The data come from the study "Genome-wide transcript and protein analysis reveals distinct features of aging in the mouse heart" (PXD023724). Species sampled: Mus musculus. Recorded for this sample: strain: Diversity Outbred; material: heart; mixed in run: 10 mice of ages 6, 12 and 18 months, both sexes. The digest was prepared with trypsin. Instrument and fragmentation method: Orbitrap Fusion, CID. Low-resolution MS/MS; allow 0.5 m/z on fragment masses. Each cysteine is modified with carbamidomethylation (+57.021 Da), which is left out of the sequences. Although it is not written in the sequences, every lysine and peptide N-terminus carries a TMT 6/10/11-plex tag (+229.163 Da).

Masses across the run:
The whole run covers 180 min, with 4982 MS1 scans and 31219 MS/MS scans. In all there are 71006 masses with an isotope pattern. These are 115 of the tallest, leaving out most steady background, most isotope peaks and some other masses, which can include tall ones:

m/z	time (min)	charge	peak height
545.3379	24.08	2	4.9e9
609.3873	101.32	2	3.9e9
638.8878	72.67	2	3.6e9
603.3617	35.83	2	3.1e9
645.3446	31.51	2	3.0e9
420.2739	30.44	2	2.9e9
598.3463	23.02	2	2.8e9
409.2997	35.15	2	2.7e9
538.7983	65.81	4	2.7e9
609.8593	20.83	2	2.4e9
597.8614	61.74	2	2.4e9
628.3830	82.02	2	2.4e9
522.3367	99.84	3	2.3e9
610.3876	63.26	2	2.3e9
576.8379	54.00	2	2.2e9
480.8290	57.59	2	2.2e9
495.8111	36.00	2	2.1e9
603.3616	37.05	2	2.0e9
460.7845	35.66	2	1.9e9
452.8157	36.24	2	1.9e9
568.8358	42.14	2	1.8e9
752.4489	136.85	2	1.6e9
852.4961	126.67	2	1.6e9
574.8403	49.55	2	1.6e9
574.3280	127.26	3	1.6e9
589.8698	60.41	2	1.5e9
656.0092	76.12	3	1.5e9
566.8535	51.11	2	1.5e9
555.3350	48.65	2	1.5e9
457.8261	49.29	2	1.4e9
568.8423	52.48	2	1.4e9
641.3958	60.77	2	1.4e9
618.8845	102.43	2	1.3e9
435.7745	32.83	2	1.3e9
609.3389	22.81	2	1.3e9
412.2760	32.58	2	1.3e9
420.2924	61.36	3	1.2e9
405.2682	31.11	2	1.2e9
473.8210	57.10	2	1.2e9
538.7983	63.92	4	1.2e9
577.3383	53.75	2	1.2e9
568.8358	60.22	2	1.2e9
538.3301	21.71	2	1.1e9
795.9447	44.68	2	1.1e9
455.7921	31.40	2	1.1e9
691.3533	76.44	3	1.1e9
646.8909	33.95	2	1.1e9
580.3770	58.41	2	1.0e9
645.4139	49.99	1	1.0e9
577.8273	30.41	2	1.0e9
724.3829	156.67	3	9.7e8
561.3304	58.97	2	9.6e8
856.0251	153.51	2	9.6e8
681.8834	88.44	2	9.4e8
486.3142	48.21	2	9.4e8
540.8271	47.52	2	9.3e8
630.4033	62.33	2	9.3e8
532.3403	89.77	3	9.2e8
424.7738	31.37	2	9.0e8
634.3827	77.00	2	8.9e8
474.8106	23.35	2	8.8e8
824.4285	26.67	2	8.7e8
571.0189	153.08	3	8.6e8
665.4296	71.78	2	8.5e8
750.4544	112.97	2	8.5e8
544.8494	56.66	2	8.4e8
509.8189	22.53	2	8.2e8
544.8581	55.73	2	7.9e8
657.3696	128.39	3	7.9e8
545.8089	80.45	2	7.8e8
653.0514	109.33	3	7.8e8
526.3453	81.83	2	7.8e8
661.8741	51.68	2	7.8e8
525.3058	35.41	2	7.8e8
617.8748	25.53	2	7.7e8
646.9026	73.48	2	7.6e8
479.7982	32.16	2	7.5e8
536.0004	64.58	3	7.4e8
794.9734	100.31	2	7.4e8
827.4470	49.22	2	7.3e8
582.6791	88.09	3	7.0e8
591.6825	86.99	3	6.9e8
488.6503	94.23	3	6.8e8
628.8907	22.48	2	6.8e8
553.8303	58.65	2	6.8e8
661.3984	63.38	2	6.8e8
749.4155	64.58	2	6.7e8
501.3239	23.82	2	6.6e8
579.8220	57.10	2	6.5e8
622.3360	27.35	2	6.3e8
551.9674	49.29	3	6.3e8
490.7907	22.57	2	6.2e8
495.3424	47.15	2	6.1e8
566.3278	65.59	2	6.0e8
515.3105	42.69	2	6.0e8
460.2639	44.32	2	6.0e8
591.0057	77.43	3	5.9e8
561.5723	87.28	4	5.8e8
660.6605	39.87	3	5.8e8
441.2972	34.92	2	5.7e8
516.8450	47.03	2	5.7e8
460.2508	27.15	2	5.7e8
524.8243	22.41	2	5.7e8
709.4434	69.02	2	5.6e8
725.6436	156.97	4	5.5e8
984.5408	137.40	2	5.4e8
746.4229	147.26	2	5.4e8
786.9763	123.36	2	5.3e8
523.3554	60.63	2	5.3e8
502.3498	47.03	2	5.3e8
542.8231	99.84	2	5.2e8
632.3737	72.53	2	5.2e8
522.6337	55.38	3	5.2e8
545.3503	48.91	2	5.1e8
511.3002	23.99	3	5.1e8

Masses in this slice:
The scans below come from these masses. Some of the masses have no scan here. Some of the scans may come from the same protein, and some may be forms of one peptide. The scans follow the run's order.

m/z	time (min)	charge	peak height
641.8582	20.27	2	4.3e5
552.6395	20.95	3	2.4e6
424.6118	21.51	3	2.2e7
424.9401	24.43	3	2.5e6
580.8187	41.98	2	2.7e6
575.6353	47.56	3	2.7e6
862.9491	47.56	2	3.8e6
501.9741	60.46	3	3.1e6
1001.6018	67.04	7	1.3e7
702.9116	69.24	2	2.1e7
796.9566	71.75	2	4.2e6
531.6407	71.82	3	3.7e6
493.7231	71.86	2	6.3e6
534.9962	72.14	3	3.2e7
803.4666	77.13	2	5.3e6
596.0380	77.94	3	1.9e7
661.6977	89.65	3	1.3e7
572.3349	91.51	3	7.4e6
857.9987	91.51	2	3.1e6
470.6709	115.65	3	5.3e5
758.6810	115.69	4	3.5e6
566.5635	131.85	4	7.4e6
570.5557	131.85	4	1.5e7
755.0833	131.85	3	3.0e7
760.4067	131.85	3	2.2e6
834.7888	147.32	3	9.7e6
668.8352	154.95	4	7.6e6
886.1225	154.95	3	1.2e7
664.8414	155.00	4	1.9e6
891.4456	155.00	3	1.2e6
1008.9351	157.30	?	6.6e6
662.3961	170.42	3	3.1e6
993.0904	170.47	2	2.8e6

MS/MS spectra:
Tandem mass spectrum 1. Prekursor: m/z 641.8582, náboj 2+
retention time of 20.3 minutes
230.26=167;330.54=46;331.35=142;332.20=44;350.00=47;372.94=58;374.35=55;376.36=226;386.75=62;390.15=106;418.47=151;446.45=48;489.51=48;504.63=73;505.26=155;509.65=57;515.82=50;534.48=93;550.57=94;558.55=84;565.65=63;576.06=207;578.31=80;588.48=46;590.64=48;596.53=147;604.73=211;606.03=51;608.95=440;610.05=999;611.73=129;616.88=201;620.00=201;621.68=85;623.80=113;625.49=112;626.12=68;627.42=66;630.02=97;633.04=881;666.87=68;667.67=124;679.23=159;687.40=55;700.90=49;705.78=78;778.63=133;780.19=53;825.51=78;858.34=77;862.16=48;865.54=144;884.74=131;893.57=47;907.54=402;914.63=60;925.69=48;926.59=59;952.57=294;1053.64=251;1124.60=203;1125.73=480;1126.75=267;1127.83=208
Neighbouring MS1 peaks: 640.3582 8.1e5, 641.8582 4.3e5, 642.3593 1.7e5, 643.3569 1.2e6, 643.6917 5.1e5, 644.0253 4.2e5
Fragment assignments: y1 (376.36) | y2 (505.26) | y5 (865.54) | y6 (952.57) | b1 (331.35) | b2 (418.47) | b3 (578.31) | b4 (679.23) | b5 (778.63) | b6 (907.54) | y4-H2O (687.40) | a2 (390.15) | a3 (550.57) | precursor-H2O++ (633.04)
Top hit: TSCTVEK [0.99]
Protein: Titin (Ttn, A2ASS6)

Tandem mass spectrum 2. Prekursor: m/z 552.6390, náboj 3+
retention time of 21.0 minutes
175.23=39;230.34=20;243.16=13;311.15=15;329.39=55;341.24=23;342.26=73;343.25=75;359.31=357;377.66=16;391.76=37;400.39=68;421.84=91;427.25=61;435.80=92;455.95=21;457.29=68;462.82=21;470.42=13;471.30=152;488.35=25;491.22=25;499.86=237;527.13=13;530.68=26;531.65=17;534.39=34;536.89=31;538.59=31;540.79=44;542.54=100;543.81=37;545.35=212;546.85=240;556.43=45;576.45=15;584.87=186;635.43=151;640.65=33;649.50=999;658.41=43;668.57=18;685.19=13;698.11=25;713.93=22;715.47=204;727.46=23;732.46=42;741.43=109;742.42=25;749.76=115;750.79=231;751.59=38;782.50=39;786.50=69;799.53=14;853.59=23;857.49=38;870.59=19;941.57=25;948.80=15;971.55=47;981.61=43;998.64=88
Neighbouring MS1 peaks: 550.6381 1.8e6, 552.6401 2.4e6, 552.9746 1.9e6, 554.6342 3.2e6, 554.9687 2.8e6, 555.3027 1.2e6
Fragment assignments: y1 (175.23) | y3 (359.31) | y4 (488.35) | y5 (545.35) | y6 (658.41) | y7 (715.47) | y8 (786.50) | y9 (857.49) | y10 (971.55) | b1 (329.39) | b4++ (343.25) | b5 (799.53) | b5++ (400.39) | b6 (870.59) | b6++ (435.80) | b7 (941.57) | b8 (998.64) | b8++ (499.86) | b10++ (584.87) | b11++ (649.50) | b12++ (698.11) | b13++ (741.43) | y3-H2O (341.24) | y3-NH3 (342.26) | b5-NH3 (782.50) | b6-NH3 (853.59) | b8-NH3 (981.61) | b7++ or y4-NH3 (471.30) | precursor-H2O+++ (546.85)
Top hit: VRAENAAGIGEPSR [0.99]
Protein: Titin (Ttn, A2ASS6)

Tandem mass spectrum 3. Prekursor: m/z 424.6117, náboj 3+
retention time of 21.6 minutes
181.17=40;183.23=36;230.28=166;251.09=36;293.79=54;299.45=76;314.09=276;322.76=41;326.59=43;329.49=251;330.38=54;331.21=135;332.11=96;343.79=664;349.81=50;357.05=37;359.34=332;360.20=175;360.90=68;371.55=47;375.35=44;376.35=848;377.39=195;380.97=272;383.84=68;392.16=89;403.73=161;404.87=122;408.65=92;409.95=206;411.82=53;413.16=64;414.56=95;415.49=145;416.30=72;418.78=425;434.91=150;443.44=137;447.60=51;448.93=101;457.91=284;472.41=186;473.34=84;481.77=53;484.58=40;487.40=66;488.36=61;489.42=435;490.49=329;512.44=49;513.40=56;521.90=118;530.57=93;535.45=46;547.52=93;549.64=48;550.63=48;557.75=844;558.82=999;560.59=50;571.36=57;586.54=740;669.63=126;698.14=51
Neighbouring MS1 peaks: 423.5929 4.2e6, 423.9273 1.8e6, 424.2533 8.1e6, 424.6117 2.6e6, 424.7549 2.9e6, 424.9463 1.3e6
Fragment assignments: y1 (376.35) | y2 (489.42) | y3 (586.54) | b2 (443.44) | b3 (530.57) | b4++ (343.79) | b6++ (448.93) | y1-NH3 (359.34) | b3-H2O (512.44) | b3-NH3 (513.40) | y5++ or a2 (415.49) | y6++ or y2-NH3 (472.41) | precursor-H2O+++ (418.78) | y1 iso1 (377.39)
Top hit: VNSRPIK [0.90]
Protein: Titin (Ttn, A2ASS6)

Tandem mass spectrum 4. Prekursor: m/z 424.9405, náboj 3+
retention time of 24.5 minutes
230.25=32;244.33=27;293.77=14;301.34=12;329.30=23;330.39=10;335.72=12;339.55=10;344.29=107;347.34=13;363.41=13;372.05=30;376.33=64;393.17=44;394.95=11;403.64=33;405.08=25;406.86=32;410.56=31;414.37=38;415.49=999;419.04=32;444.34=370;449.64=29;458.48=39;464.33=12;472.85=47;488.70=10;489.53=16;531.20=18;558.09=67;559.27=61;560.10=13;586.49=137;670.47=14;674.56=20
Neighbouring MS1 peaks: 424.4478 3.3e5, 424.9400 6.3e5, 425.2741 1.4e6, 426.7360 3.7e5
Relative to scan 3, this peptide measures about 0.99 Da heavier. Recurring here: scan 3's b4++, y1 and y3.
Fragment assignments: y1 (376.33) | y3 (586.49) | y4++ (372.05) | y5++ (415.49) | y6++ (472.85) | b1 (329.30) | b2 (444.34) | b4++ (344.29)
Top hit: VN[Deamidated]SRPIK [0.99]
Protein: Titin (Ttn, A2ASS6)

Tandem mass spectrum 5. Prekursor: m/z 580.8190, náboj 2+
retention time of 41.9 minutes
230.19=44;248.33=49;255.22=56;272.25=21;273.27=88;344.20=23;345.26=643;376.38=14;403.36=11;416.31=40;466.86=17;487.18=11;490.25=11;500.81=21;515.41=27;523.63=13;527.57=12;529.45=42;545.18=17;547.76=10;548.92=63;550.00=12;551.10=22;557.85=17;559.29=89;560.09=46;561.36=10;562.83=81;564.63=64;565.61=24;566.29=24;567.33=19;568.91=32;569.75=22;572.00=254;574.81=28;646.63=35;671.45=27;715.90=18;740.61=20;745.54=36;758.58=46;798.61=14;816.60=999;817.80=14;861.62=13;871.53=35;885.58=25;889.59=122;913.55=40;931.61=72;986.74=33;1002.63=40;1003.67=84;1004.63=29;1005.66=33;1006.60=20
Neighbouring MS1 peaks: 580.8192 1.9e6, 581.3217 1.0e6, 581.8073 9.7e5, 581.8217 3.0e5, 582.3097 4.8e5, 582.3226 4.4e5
Fragment assignments: y2 (272.25) | y6 (646.63) | y7 (745.54) | y8 (816.60) | b1 (345.26) | b2 (416.31) | b3 (515.41) | b5 (671.45) | b6 (758.58) | b7 (889.59) | b8 (986.74) | y2-NH3 (255.22) | b7-H2O (871.53) | precursor-H2O++ (572.00)
Top hit: N[Deamidated]AVGVSMPR [0.99]
Protein: Titin (Ttn, A2ASS6)

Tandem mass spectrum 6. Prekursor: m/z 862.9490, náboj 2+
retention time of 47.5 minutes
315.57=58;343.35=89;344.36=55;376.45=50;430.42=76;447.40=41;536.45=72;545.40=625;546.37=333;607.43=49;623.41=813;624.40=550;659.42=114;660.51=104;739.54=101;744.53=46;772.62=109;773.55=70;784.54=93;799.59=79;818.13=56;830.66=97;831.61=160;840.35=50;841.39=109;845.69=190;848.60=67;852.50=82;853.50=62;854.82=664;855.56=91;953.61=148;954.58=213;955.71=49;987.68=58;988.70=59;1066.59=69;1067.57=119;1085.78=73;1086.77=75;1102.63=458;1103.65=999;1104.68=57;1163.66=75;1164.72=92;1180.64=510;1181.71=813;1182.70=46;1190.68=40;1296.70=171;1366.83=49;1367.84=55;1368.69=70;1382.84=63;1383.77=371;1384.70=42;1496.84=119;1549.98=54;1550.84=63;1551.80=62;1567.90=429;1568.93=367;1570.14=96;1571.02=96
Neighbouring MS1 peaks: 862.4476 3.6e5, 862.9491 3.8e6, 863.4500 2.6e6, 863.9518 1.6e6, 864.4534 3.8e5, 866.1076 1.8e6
Fragment assignments: y1 (376.45) | y2 (536.45) | y3 (623.41) | y5 (852.50) | y6 (953.61) | y7 (1066.59) | y8 (1180.64) | y10 (1382.84) | b1 (343.35) | b2 (430.42) | b3 (545.40) | b4 (659.42) | b5 (772.62) | b7 (987.68) | b8 (1102.63) | y8-NH3 (1163.66) | b6-H2O (855.56) | a5 (744.53) | precursor-NH3++ (854.82) | b5 iso1 (773.55)
Top hit: LSDNLTNDSCK [0.99]
Protein: Titin (Ttn, A2ASS6)

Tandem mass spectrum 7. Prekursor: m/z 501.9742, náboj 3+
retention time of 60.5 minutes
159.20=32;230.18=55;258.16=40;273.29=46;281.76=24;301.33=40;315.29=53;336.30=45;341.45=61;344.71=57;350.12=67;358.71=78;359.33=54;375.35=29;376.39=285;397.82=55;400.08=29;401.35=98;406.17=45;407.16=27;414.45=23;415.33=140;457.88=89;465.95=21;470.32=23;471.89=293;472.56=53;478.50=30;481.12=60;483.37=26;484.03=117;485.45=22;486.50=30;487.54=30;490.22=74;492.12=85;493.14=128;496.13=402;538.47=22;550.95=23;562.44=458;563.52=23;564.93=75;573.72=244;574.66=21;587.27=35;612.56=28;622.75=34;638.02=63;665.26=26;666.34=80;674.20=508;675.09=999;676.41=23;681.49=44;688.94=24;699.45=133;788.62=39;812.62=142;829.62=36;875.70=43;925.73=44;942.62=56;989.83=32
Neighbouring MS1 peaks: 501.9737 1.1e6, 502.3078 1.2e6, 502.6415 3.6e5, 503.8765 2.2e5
Fragment assignments: y1 (376.39) | y2 (562.44) | y4 (788.62) | y5 (875.70) | y7++ (573.72) | b5 (829.62) | b5++ (415.33) | b6 (942.62) | b6++ (471.89) | b4-NH3 (699.45) | precursor-H2O+++ (496.13) | Imm-W (159.20) | y2 iso1 (563.52)
Top hit: ERNSLLWK [0.99]
Protein: Titin (Ttn, A2ASS6)

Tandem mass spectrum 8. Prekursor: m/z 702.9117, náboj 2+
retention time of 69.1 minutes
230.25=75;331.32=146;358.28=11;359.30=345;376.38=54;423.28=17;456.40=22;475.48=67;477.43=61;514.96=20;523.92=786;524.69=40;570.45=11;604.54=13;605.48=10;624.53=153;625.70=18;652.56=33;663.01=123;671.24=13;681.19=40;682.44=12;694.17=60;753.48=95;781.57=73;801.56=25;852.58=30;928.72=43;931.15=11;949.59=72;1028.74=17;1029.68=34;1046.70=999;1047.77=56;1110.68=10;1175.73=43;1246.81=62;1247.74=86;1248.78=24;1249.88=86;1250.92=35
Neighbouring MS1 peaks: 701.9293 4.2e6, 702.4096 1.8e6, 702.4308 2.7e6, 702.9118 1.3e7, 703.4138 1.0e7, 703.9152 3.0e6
Fragment assignments: y1 (376.38) | y2 (477.43) | y3 (624.53) | y4 (753.48) | y5 (852.58) | y6 (949.59) | y6++ (475.48) | y7 (1046.70) | y7++ (523.92) | b1 (359.30) | b2 (456.40) | b4 (652.56) | b5 (781.57) | b6 (928.72) | y7-H2O (1028.74) | a1 (331.32) | precursor-H2O++ (694.17) | y3 iso1 (625.70) | y7 iso1 (1047.77)
Top hit: EPPVEFTK [0.99]
Protein: Titin (Ttn, A2ASS6)

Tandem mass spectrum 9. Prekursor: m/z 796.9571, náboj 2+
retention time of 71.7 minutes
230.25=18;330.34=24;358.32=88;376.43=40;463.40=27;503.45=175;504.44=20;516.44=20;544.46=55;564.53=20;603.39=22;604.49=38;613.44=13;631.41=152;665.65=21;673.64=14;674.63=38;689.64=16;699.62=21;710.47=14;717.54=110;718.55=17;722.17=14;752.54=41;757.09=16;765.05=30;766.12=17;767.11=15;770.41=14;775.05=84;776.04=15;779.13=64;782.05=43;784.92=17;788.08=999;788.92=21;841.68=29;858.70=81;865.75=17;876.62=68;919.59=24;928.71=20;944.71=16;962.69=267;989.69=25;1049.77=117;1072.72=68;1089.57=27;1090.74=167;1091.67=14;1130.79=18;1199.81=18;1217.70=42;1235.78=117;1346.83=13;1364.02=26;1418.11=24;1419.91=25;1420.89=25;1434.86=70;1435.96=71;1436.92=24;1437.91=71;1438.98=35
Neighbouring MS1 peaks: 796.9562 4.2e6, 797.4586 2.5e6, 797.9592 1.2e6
Fragment assignments: y1 (376.43) | y2 (463.40) | y3 (564.53) | y4 (665.65) | y5 (752.54) | y7 (962.69) | y8 (1049.77) | y9 (1235.78) | b1 (358.32) | b2 (544.46) | b3 (631.41) | b5 (841.68) | b6 (928.71) | b8 (1130.79) | b9 (1217.70) | b3-H2O (613.44) | b4-H2O (710.47) | a1 (330.34) | a2 (516.44) | a3 (603.39) | precursor-H2O++ (788.08)
Top hit: QWSPLSTTSK [0.99]
Protein: Titin (Ttn, A2ASS6)

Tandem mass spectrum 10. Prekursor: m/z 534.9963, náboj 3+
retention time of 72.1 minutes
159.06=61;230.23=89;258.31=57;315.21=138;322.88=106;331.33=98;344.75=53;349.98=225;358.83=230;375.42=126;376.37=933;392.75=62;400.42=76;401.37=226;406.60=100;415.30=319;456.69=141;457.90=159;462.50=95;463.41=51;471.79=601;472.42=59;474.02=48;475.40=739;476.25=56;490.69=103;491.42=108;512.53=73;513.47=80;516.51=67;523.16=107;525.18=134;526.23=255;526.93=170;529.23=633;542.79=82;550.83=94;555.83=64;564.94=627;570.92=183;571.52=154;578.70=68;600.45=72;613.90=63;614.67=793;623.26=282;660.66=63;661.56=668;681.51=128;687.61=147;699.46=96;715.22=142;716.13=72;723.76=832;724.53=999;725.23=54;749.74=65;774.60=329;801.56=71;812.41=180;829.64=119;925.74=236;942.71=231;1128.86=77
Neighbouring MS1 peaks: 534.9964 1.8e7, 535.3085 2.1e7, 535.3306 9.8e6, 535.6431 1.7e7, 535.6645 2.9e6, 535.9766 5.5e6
Fragment assignments: y1 (376.37) | y2 (475.40) | y3 (661.56) | y4 (774.60) | y8++ (623.26) | b2++ (258.31) | b3++ (315.21) | b4++ (358.83) | b5 (829.64) | b5++ (415.30) | b6 (942.71) | b6++ (471.79) | b7 (1128.86) | b7++ (564.94) | b8++ (614.67) | b4-NH3 (699.46) | b4-H2O++ (349.98) | a1 or y3++ (331.33) | precursor-H2O+++ (529.23) | Imm-W (159.06) | y2 iso1 (476.25)
Top hit: ERNSLLWVK [0.50]; else ERNSILWVK [0.50]
The I/L forms fit the peaks equally well.
Protein: Titin (Ttn, A2ASS6)

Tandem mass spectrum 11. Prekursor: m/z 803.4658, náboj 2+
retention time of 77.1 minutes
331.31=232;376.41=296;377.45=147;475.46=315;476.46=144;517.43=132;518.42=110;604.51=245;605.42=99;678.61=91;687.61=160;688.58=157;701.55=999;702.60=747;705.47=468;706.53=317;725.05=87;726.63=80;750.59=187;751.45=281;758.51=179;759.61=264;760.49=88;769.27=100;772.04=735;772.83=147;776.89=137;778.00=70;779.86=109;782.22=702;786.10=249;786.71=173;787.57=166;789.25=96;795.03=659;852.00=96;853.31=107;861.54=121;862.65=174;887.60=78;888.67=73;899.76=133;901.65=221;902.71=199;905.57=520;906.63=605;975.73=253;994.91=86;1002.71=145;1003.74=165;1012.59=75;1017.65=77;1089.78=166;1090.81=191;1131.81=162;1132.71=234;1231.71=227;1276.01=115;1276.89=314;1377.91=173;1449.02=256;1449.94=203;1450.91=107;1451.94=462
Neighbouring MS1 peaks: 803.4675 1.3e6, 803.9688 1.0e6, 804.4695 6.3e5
Fragment assignments: y1 (376.41) | y2 (475.46) | y4 (701.55) | y6 (901.65) | y7 (1002.71) | y8 (1089.78) | b1 (331.31) | b2 (517.43) | b4 (705.47) | b6 (905.57) | b8 (1131.81) | b6-H2O (887.60) | y3 or b3 (604.51)
Top hit: TWSTVTPEVK [0.99]
Protein: Titin (Ttn, A2ASS6)

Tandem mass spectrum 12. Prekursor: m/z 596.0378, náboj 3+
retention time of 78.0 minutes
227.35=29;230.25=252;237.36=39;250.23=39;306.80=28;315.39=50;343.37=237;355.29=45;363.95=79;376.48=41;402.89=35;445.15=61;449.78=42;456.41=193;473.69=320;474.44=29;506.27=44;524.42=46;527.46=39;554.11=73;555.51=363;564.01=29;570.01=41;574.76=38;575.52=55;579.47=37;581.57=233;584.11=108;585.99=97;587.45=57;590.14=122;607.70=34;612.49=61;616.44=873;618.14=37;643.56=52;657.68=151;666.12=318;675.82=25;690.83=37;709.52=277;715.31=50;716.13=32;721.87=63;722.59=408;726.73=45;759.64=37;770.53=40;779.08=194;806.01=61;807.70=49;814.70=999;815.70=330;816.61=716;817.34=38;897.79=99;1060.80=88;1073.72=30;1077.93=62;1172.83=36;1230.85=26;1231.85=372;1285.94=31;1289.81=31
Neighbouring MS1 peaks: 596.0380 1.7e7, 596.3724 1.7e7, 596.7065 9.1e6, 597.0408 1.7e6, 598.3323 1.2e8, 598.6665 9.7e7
Fragment assignments: y1 (376.48) | y2++ (237.36) | y4 (726.73) | y4++ (363.95) | y7++ (524.42) | y9 (1231.85) | y9++ (616.44) | y10++ (666.12) | y11++ (722.59) | b1 (343.37) | b3 (555.51) | b7 (897.79) | b8 (1060.80) | b9++ (579.47) | b10++ (657.68) | y3-NH3 (612.49) | y4-NH3 (709.52) | a3 (527.46) | b2 or y2-NH3 (456.41) | y6++ or y2 (473.69) | precursor-H2O+++ (590.14)
Top hit: ILVPSTGYPRPK [0.99]
Protein: Titin (Ttn, A2ASS6)

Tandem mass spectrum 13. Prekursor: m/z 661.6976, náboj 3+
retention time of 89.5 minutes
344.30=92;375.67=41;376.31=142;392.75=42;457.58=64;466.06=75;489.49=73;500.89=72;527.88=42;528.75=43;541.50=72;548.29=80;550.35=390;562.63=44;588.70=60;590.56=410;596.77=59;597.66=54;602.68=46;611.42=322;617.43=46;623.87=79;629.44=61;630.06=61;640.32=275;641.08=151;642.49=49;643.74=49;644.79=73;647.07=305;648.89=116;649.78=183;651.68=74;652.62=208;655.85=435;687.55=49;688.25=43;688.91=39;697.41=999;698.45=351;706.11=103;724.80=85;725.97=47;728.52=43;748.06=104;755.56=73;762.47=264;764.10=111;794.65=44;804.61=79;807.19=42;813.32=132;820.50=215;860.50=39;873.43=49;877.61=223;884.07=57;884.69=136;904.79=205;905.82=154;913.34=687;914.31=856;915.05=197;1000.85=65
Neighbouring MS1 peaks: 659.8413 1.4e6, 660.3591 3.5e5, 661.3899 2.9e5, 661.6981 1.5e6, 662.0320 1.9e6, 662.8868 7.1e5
Fragment assignments: y1 (376.31) | y2 (489.49) | y3 (590.56) | y5 (762.47) | y6 (913.34) | y7++ (500.89) | y8++ (550.35) | y11++ (728.52) | y12++ (764.10) | y13++ (820.50) | b1 (344.30) | b4 (642.49) | b5 (755.56) | b6 (884.69) | b9++ (611.42) | b10++ (640.32) | b11++ (697.41) | b12++ (748.06) | y4-H2O (687.55) | precursor-H2O+++ (655.85)
Top hit: NLANLEVSEGDTIK plus a sodium ion in place of a proton (+21.982 Da), site not determined [0.90]
Protein: Titin (Ttn, A2ASS6)

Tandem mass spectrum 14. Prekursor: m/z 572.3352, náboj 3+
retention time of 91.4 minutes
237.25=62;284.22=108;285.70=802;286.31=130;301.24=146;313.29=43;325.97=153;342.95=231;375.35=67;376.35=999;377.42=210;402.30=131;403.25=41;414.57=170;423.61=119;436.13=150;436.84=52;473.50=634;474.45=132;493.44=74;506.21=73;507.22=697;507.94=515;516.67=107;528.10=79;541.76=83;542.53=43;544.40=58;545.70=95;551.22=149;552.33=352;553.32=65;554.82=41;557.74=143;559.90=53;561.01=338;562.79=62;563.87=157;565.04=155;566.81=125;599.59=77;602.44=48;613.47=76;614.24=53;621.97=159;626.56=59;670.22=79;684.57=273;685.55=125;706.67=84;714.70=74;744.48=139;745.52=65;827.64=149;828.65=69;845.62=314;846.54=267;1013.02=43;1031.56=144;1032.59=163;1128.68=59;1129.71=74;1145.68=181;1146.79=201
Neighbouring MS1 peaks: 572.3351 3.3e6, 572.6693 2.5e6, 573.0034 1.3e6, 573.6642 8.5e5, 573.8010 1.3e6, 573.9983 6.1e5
Fragment assignments: y1 (376.35) | y2 (473.50) | y2++ (237.25) | y3++ (285.70) | y4 (684.57) | y4++ (342.95) | y5++ (436.13) | b3 (544.40) | b5 (744.48) | b6 (845.62) | b6++ (423.61) | b7 (1031.56) | b7++ (516.67) | b8 (1145.68) | b9++ (621.97) | y3-H2O (552.33) | b6-H2O (827.64) | b6-H2O++ (414.57) | b7-H2O++ (507.22) | b8-NH3 (1128.68) | precursor-H2O+++ (566.81) | y1 iso1 (377.42) | y2 iso1 (474.45) | y3-H2O iso1 (553.32) | y4 iso1 (685.55) | b5 iso1 (745.52) | b6-H2O iso1 (828.65)
Top hit: NTVSLTWNPPK [0.99]
Protein: Titin (Ttn, A2ASS6)

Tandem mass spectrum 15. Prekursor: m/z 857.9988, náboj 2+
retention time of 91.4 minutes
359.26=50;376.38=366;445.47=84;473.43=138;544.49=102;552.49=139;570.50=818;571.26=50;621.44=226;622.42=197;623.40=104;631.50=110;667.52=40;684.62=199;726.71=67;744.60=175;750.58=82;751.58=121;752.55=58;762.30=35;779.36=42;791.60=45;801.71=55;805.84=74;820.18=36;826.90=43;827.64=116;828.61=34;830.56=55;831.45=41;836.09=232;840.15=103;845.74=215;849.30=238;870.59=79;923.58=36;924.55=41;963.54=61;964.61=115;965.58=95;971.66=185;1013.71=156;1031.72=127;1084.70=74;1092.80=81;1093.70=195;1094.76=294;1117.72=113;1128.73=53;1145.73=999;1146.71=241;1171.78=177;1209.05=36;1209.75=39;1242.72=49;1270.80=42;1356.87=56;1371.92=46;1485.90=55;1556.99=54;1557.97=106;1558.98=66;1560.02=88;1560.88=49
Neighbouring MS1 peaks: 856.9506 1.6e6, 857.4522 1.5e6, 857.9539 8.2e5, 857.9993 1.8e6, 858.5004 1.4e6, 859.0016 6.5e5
The same neutral mass as scan 14, in a different charge state and at about the same time. Recurring here: that scan's b3, b5, b6, b7, b8, y1, y2 and y4.
Fragment assignments: y1 (376.38) | y2 (473.43) | y3 (570.50) | y4 (684.62) | y5 (870.59) | y6 (971.66) | y7 (1084.70) | y8 (1171.78) | y9 (1270.80) | y10 (1371.92) | b2 (445.47) | b3 (544.49) | b4 (631.50) | b5 (744.60) | b6 (845.74) | b7 (1031.72) | b8 (1145.73) | b9 (1242.72) | y1-NH3 (359.26) | y3-H2O (552.49) | y4-NH3 (667.52) | b6-H2O (827.64) | b7-H2O (1013.71) | b8-NH3 (1128.73) | a8 (1117.72) | precursor-H2O++ (849.30) | b8 iso1 (1146.71)
Top hit: NTVSLTWNPPK [0.99]
Protein: Titin (Ttn, A2ASS6)

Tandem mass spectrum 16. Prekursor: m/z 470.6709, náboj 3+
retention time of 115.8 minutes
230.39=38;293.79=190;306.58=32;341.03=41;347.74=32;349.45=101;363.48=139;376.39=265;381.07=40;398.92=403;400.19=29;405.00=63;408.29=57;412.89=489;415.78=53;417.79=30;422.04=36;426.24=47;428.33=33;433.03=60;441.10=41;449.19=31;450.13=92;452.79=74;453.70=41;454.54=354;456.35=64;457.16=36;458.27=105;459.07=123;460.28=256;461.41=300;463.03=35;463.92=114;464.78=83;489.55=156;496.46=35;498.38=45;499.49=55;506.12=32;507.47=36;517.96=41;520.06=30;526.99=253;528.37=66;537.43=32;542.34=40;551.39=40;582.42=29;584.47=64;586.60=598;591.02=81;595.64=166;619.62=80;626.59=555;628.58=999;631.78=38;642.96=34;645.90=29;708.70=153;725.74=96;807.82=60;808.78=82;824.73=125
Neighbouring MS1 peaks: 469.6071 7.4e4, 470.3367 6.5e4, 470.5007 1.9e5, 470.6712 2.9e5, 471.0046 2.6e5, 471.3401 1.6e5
Fragment assignments: y1 (376.39) | y2 (489.55) | y3 (586.60) | y3++ (293.79) | b2 (499.49) | b4 (725.74) | b4++ (363.48) | b5 (824.73) | b5++ (412.89) | b6++ (461.41) | b3-NH3 (595.64) | b4-NH3 (708.70)
Top hit: LRIIVPLK [0.95]
Protein: Titin (Ttn, A2ASS6)

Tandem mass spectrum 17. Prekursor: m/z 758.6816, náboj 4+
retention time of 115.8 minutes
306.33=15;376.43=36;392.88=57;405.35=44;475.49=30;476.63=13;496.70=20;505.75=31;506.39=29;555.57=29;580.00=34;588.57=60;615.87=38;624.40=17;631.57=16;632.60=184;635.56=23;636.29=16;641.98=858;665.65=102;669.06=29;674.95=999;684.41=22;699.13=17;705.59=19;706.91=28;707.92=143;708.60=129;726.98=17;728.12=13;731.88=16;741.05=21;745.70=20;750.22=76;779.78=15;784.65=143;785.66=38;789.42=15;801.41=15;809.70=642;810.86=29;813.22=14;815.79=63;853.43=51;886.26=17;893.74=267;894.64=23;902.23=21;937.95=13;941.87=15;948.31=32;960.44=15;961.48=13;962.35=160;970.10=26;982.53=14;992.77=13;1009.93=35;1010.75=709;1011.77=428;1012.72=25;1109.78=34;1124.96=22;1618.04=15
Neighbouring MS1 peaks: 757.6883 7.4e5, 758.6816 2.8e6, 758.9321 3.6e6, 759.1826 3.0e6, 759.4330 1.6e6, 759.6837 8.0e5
Fragment assignments: y1 (376.43) | y2 (475.49) | y3 (588.57) | y5 (784.65) | y5++ (392.88) | y7 (1010.75) | y8 (1109.78) | y8++ (555.57) | y15++ (902.23) | b3 (632.60) | b8++ (580.00) | b11++ (708.60) | b13 (1618.04) | b13++ (809.70) | b15++ (893.74) | b16++ (962.35) | b16+++ (641.98) | b17+++ (674.95) | b19++ (1124.96) | y2 iso1 (476.63) | y5 iso1 (785.66)
Top hit: FRVLAVNEAGESDPAHVPEPVLVK [0.99]
Protein: Titin (Ttn, A2ASS6)

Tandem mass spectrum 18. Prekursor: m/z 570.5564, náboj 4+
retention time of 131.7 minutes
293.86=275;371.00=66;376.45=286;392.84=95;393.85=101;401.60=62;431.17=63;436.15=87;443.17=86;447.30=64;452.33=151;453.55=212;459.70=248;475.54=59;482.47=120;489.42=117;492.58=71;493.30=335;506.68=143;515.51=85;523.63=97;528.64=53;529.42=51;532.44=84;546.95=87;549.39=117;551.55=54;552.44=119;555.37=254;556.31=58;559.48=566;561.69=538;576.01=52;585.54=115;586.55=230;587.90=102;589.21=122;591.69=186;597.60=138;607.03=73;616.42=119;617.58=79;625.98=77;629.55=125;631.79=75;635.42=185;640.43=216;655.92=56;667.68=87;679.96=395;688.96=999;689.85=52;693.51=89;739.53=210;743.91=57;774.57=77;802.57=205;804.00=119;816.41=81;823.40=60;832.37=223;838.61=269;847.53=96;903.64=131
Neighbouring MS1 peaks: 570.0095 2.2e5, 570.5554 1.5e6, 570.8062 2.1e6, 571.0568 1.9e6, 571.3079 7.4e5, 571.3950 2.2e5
Fragment assignments: y1 (376.45) | y2 (489.42) | y3 (586.55) | y10++ (640.43) | y11++ (688.96) | y12++ (739.53) | y13++ (832.37) | b3 (515.51) | b4 (616.42) | b5 (802.57) | b6 (903.64) | b8++ (549.39) | b13++ (804.00) | b14++ (847.53) | a5 (774.57)
Top hit: ATLTWTPPLEDGGSPIK, carrying a calcium ion in place of two protons (+37.947 Da) at an undetermined site [0.90]
Protein: Titin (Ttn, A2ASS6)

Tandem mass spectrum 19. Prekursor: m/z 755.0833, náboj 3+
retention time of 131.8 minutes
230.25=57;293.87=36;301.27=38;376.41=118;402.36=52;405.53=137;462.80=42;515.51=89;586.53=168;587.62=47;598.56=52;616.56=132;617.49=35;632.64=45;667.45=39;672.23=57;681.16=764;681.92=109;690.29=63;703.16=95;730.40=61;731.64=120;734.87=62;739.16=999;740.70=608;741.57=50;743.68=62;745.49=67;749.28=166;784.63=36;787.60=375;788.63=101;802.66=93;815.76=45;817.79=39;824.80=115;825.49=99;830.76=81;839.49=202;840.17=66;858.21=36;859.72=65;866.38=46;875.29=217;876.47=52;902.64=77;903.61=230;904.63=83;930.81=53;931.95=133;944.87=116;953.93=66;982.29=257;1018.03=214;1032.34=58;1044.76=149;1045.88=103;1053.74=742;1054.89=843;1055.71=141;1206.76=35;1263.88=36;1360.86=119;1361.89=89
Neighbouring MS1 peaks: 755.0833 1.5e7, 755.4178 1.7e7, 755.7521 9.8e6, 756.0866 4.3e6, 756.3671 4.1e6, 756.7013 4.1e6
Against scan 18, this peptide measures about 15.97 Da lighter. Recurring here: that scan's b3, b4, b5, b6, y1 and y3. Shifted by that mass, divided by the ion's charge: scan 18's b14++ to 839.49, y10++ to 632.64, y11++ to 681.16, y12++ to 731.64, y13++ to 824.80.
Fragment assignments: y1 (376.41) | y3 (586.53) | y3++ (293.87) | y6 (787.60) | y7 (902.64) | y8 (1053.74) | y10 (1263.88) | y10++ (632.64) | y11 (1360.86) | y11++ (681.16) | y12++ (731.64) | y13++ (824.80) | y14++ (875.29) | y15++ (931.95) | y16++ (982.29) | b1 (301.27) | b2 (402.36) | b3 (515.51) | b4 (616.56) | b5 (802.66) | b6 (903.61) | b11++ (739.16) | b14++ (839.49) | b16++ (944.87) | b4-H2O (598.56) | b5-H2O (784.63) | b14-H2O++ (830.76) | precursor-H2O+++ (749.28) | y3 iso1 (587.62) | b4 iso1 (617.49) | y6 iso1 (788.63) | b6 iso1 (904.63)
Top hit: ATLTWTPPLEDGGSPIK + a sodium ion in place of a proton (+21.982 Da) (site open) [0.90]
Protein: Titin (Ttn, A2ASS6)

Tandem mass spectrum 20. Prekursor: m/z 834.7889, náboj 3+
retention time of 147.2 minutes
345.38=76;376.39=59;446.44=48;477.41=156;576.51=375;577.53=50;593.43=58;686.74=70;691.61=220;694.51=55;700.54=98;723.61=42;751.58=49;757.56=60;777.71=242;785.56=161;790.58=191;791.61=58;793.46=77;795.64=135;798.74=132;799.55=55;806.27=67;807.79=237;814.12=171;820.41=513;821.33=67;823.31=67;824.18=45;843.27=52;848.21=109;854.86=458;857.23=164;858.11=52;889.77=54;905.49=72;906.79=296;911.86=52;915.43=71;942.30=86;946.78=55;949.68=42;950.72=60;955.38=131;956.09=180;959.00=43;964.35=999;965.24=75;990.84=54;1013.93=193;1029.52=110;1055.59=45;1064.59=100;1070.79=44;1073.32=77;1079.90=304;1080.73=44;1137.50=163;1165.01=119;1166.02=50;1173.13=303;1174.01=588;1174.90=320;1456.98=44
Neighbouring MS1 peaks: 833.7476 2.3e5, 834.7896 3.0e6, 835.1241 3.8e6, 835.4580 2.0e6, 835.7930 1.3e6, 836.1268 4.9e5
Fragment assignments: -
Top hit: no peptide assigned

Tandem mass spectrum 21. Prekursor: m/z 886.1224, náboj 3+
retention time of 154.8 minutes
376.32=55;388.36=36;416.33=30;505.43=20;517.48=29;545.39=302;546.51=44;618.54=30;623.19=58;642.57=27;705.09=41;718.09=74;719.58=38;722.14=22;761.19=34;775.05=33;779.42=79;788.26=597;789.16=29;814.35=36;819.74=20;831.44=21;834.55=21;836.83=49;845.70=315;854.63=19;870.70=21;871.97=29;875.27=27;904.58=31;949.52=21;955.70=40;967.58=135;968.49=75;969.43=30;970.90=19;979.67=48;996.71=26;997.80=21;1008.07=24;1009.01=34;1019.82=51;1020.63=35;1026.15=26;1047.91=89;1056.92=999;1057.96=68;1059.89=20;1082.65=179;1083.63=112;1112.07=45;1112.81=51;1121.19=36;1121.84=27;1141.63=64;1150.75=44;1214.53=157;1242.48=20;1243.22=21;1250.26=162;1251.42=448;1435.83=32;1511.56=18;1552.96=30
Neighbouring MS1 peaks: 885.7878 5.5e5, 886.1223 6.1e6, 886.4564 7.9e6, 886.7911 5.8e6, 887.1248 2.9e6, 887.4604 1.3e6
Fragment assignments: y1 (376.32) | y2 (505.43) | y3 (618.54) | y4 (719.58) | y6 (996.71) | y12++ (788.26) | y13++ (845.70) | y16++ (1008.07) | y17++ (1056.92) | y18++ (1121.19) | b1 (416.33) | b2 (545.39) | b6 (967.58) | b7 (1082.65) | b11++ (718.09) | y6-NH3 (979.67) | b5-H2O (834.55) | b6-H2O (949.52) | a1 (388.36) | a2 (517.48) | y17-H2O++ or y17-NH3++ (1047.91) | b2 iso1 (546.51) | b6 iso1 (968.49) | b7 iso1 (1083.63)
Top hit: WEPPLDDGGSEIINYTLEK + a sodium ion in place of a proton (+21.982 Da) (site open) [0.90]
Protein: Titin (Ttn, A2ASS6)

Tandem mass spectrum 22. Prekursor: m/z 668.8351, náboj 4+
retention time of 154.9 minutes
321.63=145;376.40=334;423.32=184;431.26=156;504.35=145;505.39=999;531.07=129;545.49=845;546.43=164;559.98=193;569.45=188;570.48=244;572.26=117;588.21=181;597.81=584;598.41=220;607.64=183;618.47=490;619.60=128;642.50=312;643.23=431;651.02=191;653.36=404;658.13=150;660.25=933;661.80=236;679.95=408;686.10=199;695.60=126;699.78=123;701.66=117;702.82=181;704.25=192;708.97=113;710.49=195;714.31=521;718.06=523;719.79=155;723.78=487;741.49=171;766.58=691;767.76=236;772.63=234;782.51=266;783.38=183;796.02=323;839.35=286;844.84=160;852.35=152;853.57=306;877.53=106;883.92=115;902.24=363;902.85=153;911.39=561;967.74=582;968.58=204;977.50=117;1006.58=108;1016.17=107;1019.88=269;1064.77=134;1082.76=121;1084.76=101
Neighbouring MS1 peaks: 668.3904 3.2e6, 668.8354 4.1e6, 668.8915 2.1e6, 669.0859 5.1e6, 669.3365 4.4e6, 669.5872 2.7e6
Compared with scan 21, the neutral mass is about 15.97 Da heavier. Shared peaks include that scan's b2, b7, y1, y2 and y3. Shifted by that mass, divided by the ion's charge: scan 21's y12++ to 796.02, y13++ to 853.57, y16++ to 1016.17, y17++ to 1064.77.
Fragment assignments: y1 (376.40) | y2 (505.39) | y3 (618.47) | y9++ (695.60) | y12++ (796.02) | y13++ (853.57) | y14++ (911.39) | y15++ (967.74) | y16++ (1016.17) | y17++ (1064.77) | b2 (545.49) | b7 (1082.76) | b12++ (782.51) | b15++ (977.50) | b17++ (1084.76) | b3 or b10++ (642.50) | b2 iso1 (546.43) | y3 iso1 (619.60)
Top hit: WEPPLDDGGSEIINYTLEK plus a calcium ion in place of two protons (+37.947 Da), site not determined [0.90]
Protein: Titin (Ttn, A2ASS6)

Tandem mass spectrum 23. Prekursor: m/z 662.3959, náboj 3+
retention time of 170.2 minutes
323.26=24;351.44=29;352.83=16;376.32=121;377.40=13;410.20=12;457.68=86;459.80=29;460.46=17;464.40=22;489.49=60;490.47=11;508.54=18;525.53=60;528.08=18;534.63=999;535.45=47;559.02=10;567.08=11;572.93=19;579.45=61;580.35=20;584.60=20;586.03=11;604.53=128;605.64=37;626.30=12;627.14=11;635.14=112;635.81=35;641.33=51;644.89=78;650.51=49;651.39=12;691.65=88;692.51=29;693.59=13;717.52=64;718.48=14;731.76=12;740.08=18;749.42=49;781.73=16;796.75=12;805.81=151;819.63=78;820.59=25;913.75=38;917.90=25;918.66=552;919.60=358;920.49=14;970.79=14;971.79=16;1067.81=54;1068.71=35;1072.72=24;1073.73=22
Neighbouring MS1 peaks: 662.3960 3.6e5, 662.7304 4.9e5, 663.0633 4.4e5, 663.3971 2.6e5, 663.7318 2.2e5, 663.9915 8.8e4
Fragment assignments: y1 (376.32) | y2 (489.49) | y3 (604.53) | y4 (717.52) | y6 (913.75) | y6++ (457.68) | y7 (970.79) | y8 (1067.81) | y8++ (534.63) | b5 (819.63) | b6 (918.66) | b8 (1072.72) | b10++ (635.14) | b11++ (691.65) | b13++ (805.81) | y8-H2O++ (525.53) | y1 iso1 (377.40) | y2 iso1 (490.47) | y3 iso1 (605.64) | y4 iso1 (718.48) | b5 iso1 (820.59) | b6 iso1 (919.60) | y8 iso1 (1068.71)
Top hit: VEVFDVPGPVLDLK [0.99]
Protein: Titin (Ttn, A2ASS6)

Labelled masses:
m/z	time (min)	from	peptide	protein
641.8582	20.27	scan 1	TSCTVEK	Ttn
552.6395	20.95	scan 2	VRAENAAGIGEPSR	Ttn
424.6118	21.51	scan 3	VNSRPIK	Ttn
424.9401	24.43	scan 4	VN[Deamidated]SRPIK	Ttn
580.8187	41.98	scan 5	N[Deamidated]AVGVSMPR	Ttn
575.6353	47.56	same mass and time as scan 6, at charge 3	LSDNLTNDSCK	Ttn
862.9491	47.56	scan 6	LSDNLTNDSCK	Ttn
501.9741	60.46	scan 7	ERNSLLWK	Ttn
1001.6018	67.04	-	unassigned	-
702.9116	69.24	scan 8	EPPVEFTK	Ttn
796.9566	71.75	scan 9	QWSPLSTTSK	Ttn
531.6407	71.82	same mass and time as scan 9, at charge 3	QWSPLSTTSK	Ttn
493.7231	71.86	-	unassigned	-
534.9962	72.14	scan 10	ERNSLLWVK (I or L uncertain)	Ttn
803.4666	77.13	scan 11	TWSTVTPEVK	Ttn
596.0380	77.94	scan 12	ILVPSTGYPRPK	Ttn
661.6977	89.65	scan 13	NLANLEVSEGDTIK + a sodium ion in place of a proton (+21.982 Da) (site open)	Ttn
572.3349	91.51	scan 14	NTVSLTWNPPK	Ttn
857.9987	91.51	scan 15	NTVSLTWNPPK	Ttn
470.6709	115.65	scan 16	LRIIVPLK	Ttn
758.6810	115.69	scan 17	FRVLAVNEAGESDPAHVPEPVLVK	Ttn
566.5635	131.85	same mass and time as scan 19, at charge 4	ATLTWTPPLEDGGSPIK + a sodium ion in place of a proton (+21.982 Da) (site open)	Ttn
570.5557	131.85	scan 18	ATLTWTPPLEDGGSPIK plus a calcium ion in place of two protons (+37.947 Da), site not determined	Ttn
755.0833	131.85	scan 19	ATLTWTPPLEDGGSPIK with a sodium ion in place of a proton (+21.982 Da) (unlocalised)	Ttn
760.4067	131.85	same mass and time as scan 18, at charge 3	ATLTWTPPLEDGGSPIK with a calcium ion in place of two protons (+37.947 Da) (unlocalised)	Ttn
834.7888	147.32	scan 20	unassigned	-
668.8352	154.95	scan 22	WEPPLDDGGSEIINYTLEK plus a calcium ion in place of two protons (+37.947 Da), site not determined	Ttn
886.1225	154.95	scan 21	WEPPLDDGGSEIINYTLEK, carrying a sodium ion in place of a proton (+21.982 Da) at an undetermined site	Ttn
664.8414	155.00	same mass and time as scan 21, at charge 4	WEPPLDDGGSEIINYTLEK + a sodium ion in place of a proton (+21.982 Da) (site open)	Ttn
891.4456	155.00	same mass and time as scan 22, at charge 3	WEPPLDDGGSEIINYTLEK with a calcium ion in place of two protons (+37.947 Da); the site is not settled	Ttn
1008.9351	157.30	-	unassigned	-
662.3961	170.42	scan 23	VEVFDVPGPVLDLK	Ttn
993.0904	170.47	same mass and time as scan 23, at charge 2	VEVFDVPGPVLDLK	Ttn

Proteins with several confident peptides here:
- Scans 1, 2, 3, 4, 5, 6, 7, 8, 9, 10, 11, 12, 13, 14, 15, 16, 17, 18, 19, 21, 22 and 23: 18 peptides of Titin (Ttn, A2ASS6). These scans cover residues 14071-14078, 14257-14270, 14429-14436, 15203-15214, 16123-16129, 16443-16456, 16611-16629, 16980-16993, 18413-18423, 18520-18530, 18976-18999, 19144-19153, 20533-20542, 20666-20674, 20921-20929, 21234-21240, 22005-22012 and 22278-22294 of its 35213 residues.